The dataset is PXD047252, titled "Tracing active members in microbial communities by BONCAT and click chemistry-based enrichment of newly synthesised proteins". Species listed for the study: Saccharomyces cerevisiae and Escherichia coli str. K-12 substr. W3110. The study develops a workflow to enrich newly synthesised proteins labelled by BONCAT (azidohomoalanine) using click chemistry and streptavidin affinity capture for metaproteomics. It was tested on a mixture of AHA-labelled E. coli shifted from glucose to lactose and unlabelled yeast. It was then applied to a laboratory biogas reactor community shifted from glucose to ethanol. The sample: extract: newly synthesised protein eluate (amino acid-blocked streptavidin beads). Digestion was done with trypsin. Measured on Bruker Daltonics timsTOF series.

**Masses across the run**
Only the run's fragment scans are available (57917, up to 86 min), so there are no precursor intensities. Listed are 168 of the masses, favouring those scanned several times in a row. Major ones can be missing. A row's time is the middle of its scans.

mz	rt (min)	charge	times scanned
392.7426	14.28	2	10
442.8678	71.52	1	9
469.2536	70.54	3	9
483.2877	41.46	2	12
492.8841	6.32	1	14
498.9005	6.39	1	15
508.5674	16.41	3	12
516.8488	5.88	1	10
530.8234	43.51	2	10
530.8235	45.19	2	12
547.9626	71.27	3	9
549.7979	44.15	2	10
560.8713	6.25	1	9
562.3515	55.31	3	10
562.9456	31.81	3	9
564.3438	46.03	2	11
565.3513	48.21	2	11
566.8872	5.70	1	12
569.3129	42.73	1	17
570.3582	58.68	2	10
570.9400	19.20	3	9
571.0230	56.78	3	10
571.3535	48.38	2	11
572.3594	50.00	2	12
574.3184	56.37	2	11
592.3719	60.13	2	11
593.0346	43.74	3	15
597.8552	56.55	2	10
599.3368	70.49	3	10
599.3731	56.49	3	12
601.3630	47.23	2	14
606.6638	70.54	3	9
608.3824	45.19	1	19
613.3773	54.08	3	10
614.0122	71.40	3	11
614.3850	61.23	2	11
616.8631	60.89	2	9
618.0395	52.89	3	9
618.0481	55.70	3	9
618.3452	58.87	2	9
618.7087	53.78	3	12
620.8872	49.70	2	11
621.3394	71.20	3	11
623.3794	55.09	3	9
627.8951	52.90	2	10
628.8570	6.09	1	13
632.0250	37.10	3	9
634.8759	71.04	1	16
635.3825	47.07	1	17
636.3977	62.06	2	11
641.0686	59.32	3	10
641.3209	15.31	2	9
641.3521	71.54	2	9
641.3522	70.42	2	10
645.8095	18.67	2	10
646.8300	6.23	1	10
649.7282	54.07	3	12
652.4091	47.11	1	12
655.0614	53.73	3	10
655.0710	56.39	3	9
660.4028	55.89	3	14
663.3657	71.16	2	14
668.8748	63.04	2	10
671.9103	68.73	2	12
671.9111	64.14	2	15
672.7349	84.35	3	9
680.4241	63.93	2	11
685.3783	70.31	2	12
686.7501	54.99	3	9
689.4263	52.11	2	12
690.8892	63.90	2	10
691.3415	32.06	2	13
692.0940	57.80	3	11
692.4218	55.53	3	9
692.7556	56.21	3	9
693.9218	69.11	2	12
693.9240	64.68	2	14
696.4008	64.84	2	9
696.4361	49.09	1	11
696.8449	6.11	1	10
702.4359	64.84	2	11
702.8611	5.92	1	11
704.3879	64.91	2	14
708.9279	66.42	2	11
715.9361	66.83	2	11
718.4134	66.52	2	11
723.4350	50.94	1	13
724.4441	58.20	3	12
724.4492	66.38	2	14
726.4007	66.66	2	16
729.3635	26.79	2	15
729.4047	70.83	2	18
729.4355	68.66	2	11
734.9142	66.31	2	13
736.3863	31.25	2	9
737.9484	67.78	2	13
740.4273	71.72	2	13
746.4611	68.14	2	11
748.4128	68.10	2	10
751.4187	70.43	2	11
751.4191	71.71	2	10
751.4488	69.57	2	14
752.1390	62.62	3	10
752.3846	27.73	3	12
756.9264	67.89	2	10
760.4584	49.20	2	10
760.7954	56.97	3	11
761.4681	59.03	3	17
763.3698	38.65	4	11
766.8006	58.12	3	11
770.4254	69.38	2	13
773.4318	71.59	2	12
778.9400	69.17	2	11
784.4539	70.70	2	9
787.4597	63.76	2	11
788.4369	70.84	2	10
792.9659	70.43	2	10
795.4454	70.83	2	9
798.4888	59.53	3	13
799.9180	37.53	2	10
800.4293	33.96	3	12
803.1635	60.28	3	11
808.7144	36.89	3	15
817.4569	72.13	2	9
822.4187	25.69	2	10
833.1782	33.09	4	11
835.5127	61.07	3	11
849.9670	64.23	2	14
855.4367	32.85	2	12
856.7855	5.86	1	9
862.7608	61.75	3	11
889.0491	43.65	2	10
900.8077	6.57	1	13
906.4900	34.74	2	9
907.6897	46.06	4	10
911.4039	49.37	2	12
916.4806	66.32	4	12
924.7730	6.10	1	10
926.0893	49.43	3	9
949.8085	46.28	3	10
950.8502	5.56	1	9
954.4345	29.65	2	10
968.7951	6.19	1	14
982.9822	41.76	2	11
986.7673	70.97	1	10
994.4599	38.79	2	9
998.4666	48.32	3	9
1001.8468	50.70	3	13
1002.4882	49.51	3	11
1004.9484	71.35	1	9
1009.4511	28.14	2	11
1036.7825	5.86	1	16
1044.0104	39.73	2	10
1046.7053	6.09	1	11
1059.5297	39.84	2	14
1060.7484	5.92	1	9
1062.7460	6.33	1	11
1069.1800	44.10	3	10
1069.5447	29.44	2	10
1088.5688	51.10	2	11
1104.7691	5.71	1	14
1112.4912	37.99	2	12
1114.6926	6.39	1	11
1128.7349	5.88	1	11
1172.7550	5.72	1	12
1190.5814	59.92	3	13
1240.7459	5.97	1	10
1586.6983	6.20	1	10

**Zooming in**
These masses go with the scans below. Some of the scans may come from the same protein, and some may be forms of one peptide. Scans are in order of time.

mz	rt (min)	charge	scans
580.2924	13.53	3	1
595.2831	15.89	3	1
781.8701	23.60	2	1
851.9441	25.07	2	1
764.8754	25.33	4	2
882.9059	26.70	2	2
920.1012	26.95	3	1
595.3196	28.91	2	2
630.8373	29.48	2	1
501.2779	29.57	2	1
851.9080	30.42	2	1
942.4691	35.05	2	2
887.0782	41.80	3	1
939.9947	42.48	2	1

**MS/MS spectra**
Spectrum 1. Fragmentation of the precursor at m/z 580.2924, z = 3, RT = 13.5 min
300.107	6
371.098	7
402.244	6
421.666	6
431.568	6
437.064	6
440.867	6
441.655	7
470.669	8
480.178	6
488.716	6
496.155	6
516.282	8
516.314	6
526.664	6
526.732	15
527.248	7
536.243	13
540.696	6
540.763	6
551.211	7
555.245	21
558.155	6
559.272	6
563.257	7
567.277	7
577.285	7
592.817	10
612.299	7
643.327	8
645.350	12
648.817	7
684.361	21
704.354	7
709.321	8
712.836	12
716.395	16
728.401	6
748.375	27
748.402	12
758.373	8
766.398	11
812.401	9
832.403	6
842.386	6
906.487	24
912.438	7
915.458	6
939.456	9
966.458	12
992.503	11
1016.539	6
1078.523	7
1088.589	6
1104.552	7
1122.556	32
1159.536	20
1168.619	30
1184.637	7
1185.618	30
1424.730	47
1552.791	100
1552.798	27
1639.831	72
Best hit: AHGTSTPAGDKAEAQAVK
Estimated confidence: 80%
Annotated peaks:
| m/z | ion |
|---|---|
| 516.31 | y5 |
| 645.35 | y6 |
| 716.40 | y7 |
| 1016.54 | y10 |
| 1184.64 | y12 |
| 592.82 | y12^2 |
| 555.25 | b6 |

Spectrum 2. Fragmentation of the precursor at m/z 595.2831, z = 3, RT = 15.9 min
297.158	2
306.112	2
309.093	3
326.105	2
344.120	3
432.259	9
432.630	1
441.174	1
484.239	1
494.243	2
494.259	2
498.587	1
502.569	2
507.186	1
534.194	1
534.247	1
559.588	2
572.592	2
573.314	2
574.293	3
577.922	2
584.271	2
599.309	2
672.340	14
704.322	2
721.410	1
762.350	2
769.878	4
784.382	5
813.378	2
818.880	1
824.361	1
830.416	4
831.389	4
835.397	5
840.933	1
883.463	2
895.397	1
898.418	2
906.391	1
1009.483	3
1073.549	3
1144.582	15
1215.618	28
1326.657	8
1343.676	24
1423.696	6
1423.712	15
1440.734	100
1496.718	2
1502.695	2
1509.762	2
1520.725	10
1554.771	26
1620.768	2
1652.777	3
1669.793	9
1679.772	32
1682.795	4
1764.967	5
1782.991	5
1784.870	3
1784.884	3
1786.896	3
Best hit: NDNPQAASRPWDKER
Estimated confidence: 99%
Annotated peaks:
| m/z | ion |
|---|---|
| 432.26 | y3 |
| 830.42 | y6 |
| 1073.55 | y8 |
| 1144.58 | y9 |
| 1215.62 | y10 |
| 1343.68 | y11 |
| 672.34 | y11^2 |
| 1440.73 | y12 |
| 1554.77 | y13 |
| 1669.79 | y14 |
| 835.40 | y14^2 |
| 344.12 | b3 |
| 441.17 | b4 |
| 813.38 | y6-NH3 |
| 599.31 | y10-H2O^2 |
| 1326.66 | y11-NH3 |
| 1423.71 | y12-NH3 |
| 1652.78 | y14-NH3 |
| 326.11 | b3-H2O |

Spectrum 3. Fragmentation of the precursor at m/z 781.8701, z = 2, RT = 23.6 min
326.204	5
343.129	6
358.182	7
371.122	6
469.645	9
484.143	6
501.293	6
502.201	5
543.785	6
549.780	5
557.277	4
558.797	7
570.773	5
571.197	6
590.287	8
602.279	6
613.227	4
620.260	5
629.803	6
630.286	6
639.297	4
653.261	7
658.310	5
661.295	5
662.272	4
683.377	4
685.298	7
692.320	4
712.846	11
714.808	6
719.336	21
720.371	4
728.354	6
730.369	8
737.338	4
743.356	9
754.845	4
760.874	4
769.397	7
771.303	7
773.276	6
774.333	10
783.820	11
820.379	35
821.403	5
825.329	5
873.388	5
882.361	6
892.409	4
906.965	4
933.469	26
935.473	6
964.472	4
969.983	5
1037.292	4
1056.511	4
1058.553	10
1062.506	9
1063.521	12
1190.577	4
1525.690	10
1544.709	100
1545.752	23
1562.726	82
Best hit: QDSGLEITEENATR
Estimated confidence: 90%
Annotated peaks:
| m/z | ion |
|---|---|
| 590.29 | y5 |
| 719.34 | y6 |
| 820.38 | y7 |
| 933.47 | y8 |
| 1062.51 | y9 |
| 743.36 | b7 |
| 371.12 | b4-NH3 |
| 1562.73 | p |

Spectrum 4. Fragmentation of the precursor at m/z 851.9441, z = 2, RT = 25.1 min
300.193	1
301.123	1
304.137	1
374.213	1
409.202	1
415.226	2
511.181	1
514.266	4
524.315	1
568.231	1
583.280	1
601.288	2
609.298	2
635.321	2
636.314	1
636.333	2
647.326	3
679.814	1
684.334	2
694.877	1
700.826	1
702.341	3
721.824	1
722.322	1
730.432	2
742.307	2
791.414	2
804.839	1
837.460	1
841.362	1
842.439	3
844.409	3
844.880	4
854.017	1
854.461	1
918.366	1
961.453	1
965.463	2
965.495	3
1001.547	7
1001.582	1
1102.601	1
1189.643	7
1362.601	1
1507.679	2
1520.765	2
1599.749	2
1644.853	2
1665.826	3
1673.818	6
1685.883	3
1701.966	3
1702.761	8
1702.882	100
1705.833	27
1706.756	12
Best hit: GGAEKASTPLGVGGFGAAR
Estimated confidence: 90%
Annotated peaks:
| m/z | ion |
|---|---|
| 374.21 | y4 |
| 635.32 | y7 |
| 791.41 | y9 |
| 1001.55 | y11 |
| 1102.60 | y12 |
| 1189.64 | y13 |
| 694.88 | y15^2 |
| 514.27 | b6 |
| 601.29 | b7 |
| 702.34 | b8 |
| 583.28 | b7-H2O |
| 684.33 | b8-H2O |
| 1702.88 | p |

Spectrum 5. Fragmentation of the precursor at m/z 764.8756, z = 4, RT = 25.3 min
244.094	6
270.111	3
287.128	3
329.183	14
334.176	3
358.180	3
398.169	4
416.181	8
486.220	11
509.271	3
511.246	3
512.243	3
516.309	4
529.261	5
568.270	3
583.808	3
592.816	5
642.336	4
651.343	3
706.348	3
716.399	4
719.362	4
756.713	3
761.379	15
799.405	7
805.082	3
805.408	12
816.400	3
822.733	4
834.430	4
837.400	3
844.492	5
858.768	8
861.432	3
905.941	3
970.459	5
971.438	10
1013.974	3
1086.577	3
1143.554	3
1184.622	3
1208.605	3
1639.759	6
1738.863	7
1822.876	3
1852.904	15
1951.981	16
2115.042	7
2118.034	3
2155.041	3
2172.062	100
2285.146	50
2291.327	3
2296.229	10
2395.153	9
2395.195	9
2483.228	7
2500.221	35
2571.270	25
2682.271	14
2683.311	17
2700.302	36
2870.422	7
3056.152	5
Best hit: DAGIEASQIGYVNAHGTSTPAGDKAEAQAVK
Estimated confidence: 99%
Annotated peaks:
| m/z | ion |
|---|---|
| 516.31 | y5 |
| 716.40 | y7 |
| 844.49 | y8 |
| 1184.62 | y12 |
| 592.82 | y12^2 |
| 834.43 | y17^2 |
| 1738.86 | y18 |
| 1852.90 | y19 |
| 1951.98 | y20 |
| 651.34 | y20^3 |
| 2115.04 | y21 |
| 2172.06 | y22 |
| 2285.15 | y23 |
| 805.08 | y24^3 |
| 2500.22 | y25 |
| 2571.27 | y26 |
| 2700.30 | y27 |
| 2870.42 | y29 |
| 244.09 | b3 |
| 486.22 | b5 |
| 583.81 | y12-H2O^2 |
| 861.43 | y18-NH3^2 |
| 2155.04 | y22-NH3 |
| 2395.20 | y24-H2O |
| 2483.23 | y25-NH3 |
| 2682.27 | y27-H2O |
| 2683.31 | y27-NH3 |
| 2395.15 | b25-NH3 |
| 329.18 | internal-SQI |
| 334.18 | internal-IGY |

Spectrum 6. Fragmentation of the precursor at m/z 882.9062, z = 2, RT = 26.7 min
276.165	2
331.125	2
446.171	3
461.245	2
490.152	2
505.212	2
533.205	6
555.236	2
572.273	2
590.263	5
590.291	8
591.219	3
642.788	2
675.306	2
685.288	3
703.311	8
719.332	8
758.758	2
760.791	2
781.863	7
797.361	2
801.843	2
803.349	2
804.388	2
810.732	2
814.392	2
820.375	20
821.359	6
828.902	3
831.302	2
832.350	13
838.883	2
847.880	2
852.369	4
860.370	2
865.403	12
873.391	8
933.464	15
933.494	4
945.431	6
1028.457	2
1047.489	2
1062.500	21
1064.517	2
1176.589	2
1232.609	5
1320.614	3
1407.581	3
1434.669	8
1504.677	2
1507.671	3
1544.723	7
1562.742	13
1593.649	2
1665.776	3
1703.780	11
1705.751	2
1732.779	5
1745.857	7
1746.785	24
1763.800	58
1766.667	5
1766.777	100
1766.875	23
Against scan 3, the neutral mass is about 202.07 Da heavier. Shared peaks include that scan's y5, y6, y7, y8 and y9. Shifted by that mass: scan 3's b7 to 945.43 (b9 here).
Best hit: AMQDSGLEITEENATR
Estimated confidence: 99%
Annotated peaks:
| m/z | ion |
|---|---|
| 276.17 | y2 |
| 461.25 | y4 |
| 590.29 | y5 |
| 719.33 | y6 |
| 820.38 | y7 |
| 933.46 | y8 |
| 1062.50 | y9 |
| 1232.61 | y11 |
| 1434.67 | y13 |
| 1562.74 | y14 |
| 781.86 | y14^2 |
| 446.17 | b4 |
| 533.21 | b5 |
| 703.31 | b7 |
| 832.35 | b8 |
| 945.43 | b9 |
| 572.27 | y5-H2O |
| 803.35 | y7-NH3 |
| 1544.72 | y14-H2O |
| 838.88 | y15-NH3^2 |
| 685.29 | b7-H2O |
| 1028.46 | b10-H2O |
| 331.13 | internal-QDS |

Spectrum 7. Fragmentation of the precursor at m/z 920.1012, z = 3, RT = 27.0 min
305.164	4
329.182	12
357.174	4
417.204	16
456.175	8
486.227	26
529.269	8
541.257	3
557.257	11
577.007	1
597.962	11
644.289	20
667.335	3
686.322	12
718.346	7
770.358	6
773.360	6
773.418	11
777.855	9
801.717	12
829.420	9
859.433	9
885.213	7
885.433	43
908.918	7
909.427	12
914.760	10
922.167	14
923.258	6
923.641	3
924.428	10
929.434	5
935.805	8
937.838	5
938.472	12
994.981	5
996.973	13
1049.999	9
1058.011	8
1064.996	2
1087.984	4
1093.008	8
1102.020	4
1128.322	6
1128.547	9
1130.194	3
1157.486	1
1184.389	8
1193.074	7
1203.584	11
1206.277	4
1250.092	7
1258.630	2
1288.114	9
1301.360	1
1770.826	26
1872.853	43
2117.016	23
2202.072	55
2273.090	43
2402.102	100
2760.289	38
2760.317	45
Compared with scan 5, this peptide measures about 298.19 Da lighter. The peaks in common include that scan's b5. Moved by the same mass: scan 5's y25 to 2202.07 (y22 here), y26 to 2273.09 (y23 here), y27 to 2402.10 (y24 here).
Best hit: DAGIEASQIGYVNAHGTSTPAGDKAEAQ
Estimated confidence: 85%
Annotated peaks:
| m/z | ion |
|---|---|
| 718.35 | y7 |
| 777.86 | y16^2 |
| 908.92 | y18^2 |
| 1058.01 | y21^2 |
| 2202.07 | y22 |
| 2273.09 | y23 |
| 2402.10 | y24 |
| 357.17 | b4 |
| 486.23 | b5 |
| 557.26 | b6 |
| 644.29 | b7 |
| 885.43 | b9 |
| 1872.85 | b19 |
| 529.27 | y5-NH3 |
| 1093.01 | y22-NH3^2 |
| 1128.55 | y23-NH3^2 |
| 1193.07 | y24-NH3^2 |
| 924.43 | b10-H2O |
| 329.18 | a4 |
| 909.43 | y18^2 M+1 |

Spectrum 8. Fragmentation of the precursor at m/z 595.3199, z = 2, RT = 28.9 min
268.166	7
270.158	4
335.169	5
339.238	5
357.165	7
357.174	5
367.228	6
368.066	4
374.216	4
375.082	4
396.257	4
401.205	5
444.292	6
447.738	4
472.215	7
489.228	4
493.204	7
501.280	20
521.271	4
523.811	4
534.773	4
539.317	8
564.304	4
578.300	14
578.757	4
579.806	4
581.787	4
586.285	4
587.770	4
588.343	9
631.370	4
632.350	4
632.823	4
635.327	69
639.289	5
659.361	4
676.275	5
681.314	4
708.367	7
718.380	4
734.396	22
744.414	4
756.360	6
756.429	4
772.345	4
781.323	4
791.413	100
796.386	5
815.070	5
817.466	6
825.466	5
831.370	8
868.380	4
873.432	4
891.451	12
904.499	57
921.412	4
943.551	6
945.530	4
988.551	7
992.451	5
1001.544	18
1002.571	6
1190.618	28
Relative to scan 4, the neutral mass is about 513.25 Da lighter. Recurring here: scan 4's y4, y7, y9 and y11.
Best hit: STPLGVGGFGAAR
Estimated confidence: 99%
Annotated peaks:
| m/z | ion |
|---|---|
| 374.22 | y4 |
| 578.30 | y6 |
| 635.33 | y7 |
| 734.40 | y8 |
| 791.41 | y9 |
| 904.50 | y10 |
| 1001.54 | y11 |
| 501.28 | y11^2 |
| 873.43 | b10 |
| 268.17 | internal-PLG |

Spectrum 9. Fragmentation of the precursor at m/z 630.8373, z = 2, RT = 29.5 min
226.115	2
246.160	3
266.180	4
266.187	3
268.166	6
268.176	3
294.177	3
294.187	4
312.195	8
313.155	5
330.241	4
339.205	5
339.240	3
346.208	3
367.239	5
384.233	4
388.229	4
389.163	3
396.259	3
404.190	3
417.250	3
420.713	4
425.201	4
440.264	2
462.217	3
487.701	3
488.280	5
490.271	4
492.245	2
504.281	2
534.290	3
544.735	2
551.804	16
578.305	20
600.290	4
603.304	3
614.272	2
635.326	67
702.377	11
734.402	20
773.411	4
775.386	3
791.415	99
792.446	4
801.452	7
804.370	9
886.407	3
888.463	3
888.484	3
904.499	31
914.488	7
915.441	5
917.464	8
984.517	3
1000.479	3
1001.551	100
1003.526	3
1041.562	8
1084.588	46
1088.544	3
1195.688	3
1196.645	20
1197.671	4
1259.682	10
Against scan 8, the neutral mass is about 71.03 Da heavier. Shared peaks include scan 8's y6, y7, y9, y10 and y11.
Best hit: ASTPLGVGGFGAAR
Estimated confidence: 99%
Annotated peaks:
| m/z | ion |
|---|---|
| 578.31 | y6 |
| 635.33 | y7 |
| 791.42 | y9 |
| 904.50 | y10 |
| 1001.55 | y11 |
| 551.80 | y12^2 |
| 984.52 | y11-NH3 |
| 1084.59 | y12-H2O |
| 268.17 | internal-PLG |

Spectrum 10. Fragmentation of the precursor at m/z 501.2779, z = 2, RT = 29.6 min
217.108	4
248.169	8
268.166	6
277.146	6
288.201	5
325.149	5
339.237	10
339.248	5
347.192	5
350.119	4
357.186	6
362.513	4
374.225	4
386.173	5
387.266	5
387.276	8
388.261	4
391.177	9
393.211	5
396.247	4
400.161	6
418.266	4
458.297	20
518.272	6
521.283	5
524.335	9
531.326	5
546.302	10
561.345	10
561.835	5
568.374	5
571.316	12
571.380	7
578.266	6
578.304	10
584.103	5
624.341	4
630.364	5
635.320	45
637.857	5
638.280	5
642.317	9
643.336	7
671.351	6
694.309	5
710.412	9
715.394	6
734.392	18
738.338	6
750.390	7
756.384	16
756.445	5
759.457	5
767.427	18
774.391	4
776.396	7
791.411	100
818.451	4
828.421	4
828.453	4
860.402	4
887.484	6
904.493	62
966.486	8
Against scan 8, the neutral mass is about 188.08 Da lighter. The peaks in common include that scan's y6, y7, y8, y9 and y10.
Best hit: PLGVGGFGAAR
Estimated confidence: 99%
Annotated peaks:
| m/z | ion |
|---|---|
| 521.28 | y5 |
| 578.30 | y6 |
| 635.32 | y7 |
| 734.39 | y8 |
| 791.41 | y9 |
| 904.49 | y10 |
| 268.17 | b3 |
| 357.19 | y4-NH3 |
| 774.39 | y9-NH3 |
| 887.48 | y10-NH3 |

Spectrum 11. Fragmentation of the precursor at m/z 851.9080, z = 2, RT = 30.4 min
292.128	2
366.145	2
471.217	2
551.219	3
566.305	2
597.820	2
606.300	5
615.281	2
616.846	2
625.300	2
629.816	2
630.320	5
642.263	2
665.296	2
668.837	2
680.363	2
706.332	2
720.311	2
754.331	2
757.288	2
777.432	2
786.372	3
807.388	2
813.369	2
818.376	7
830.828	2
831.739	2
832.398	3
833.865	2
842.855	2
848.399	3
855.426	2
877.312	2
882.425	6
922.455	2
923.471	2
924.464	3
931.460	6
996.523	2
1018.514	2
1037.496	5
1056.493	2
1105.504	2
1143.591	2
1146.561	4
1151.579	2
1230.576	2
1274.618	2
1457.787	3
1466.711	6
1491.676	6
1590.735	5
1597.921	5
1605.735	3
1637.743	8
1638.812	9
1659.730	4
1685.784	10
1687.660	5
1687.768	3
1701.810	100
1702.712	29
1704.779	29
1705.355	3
Compared with scan 5, this peptide measures about 1353.67 Da lighter. Shifted by that mass: scan 5's y22 to 818.38 (y8 here), y23 to 931.46 (y9 here), y25 to 1146.56 (y11 here).
Best hit: DAGIEASQIGYVNAHGT
Estimated confidence: 70%
Annotated peaks:
| m/z | ion |
|---|---|
| 818.38 | y8 |
| 931.46 | y9 |
| 1146.56 | y11 |
| 1105.50 | b11 |
| 665.30 | y13-NH3^2 |
| 754.33 | b8-H2O |

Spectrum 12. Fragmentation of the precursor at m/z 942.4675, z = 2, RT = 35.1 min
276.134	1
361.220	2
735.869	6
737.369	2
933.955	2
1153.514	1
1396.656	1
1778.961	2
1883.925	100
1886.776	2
Best hit: FAGLVKDFNC(cam)EDIISR
Estimated confidence: 60%
Annotated peaks:
| m/z | ion |
|---|---|
| 1153.51 | y9 |
| 1396.66 | y11 |
| 276.13 | b3 |
| 933.96 | p-NH3^2 |
| 1883.93 | p |

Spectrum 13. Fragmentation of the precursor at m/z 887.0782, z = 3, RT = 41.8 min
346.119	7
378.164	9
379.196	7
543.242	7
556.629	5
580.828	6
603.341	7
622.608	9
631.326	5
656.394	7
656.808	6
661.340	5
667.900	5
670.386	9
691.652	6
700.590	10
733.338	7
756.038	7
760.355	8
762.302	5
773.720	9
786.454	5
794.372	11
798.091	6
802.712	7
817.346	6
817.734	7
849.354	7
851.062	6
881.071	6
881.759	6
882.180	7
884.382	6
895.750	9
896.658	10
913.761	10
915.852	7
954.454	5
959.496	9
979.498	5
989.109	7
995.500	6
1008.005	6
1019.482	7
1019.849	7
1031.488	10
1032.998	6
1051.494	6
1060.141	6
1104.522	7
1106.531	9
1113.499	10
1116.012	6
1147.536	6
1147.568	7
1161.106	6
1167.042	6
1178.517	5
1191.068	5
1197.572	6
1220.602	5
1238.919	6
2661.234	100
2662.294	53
Best hit: none found

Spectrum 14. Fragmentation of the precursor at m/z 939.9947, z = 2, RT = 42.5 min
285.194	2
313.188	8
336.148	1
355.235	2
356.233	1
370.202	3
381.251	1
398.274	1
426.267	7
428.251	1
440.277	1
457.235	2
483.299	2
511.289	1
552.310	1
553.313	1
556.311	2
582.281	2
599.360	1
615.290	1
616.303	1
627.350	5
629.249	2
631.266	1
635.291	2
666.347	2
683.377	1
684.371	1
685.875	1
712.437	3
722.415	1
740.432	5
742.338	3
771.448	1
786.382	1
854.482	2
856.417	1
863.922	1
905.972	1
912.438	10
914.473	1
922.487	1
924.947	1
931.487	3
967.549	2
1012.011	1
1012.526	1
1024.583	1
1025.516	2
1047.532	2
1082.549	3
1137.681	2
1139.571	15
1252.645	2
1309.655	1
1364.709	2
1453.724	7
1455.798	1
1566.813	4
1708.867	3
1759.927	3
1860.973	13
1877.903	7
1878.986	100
Best hit: IGAAIGSGIGGLGLIEENHT
Estimated confidence: 99%
Annotated peaks:
| m/z | ion |
|---|---|
| 629.25 | y5 |
| 742.34 | y6 |
| 912.44 | y8 |
| 1025.52 | y9 |
| 1082.55 | y10 |
| 1139.57 | y11 |
| 1252.65 | y12 |
| 1309.66 | y13 |
| 1453.72 | y15 |
| 1566.81 | y16 |
| 1708.87 | y18 |
| 313.19 | b4 |
| 426.27 | b5 |
| 483.30 | b6 |
| 627.35 | b8 |
| 740.43 | b9 |
| 854.48 | b11 |
| 967.55 | b12 |
| 1024.58 | b13 |
| 1137.68 | b14 |
| 1759.93 | b19 |
| 552.31 | b7-H2O |
| 722.42 | b9-H2O |
| 285.19 | a4 |
| 398.27 | a5 |
| 712.44 | a9 |
| 931.49 | p-NH3^2 |
| 1878.99 | p |

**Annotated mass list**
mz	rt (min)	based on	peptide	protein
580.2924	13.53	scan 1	AHGTSTPAGDKAEAQAVK (uncertain)	fabF, if the peptide is right
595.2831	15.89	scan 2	NDNPQAASRPWDKER	fabF
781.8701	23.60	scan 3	QDSGLEITEENATR	fabF
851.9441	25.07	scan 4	GGAEKASTPLGVGGFGAAR	fabF
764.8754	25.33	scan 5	DAGIEASQIGYVNAHGTSTPAGDKAEAQAVK	fabF
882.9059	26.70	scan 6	AMQDSGLEITEENATR	fabF
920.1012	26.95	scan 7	DAGIEASQIGYVNAHGTSTPAGDKAEAQ	fabF
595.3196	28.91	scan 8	STPLGVGGFGAAR	fabF
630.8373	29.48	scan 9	ASTPLGVGGFGAAR	fabF
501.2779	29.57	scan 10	PLGVGGFGAAR	fabF
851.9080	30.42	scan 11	DAGIEASQIGYVNAHGT (uncertain)	fabF, if the peptide is right
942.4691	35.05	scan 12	FAGLVKDFNC(cam)EDIISR (uncertain)	fabF, if the peptide is right
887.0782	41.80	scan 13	unknown	-
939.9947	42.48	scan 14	IGAAIGSGIGGLGLIEENHT	fabF

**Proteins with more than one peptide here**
- Scans 2, 3, 4, 5, 6, 7, 8, 9, 10 and 14: 10 peptides of 3-oxoacyl-[acyl-carrier-protein] synthase 2 (fabF, P0AAI7). These scans cover residues 85-120, 189-207, 213-227 and 290-320 of its 413 residues. Scans 1, 11 and 12 may belong here too.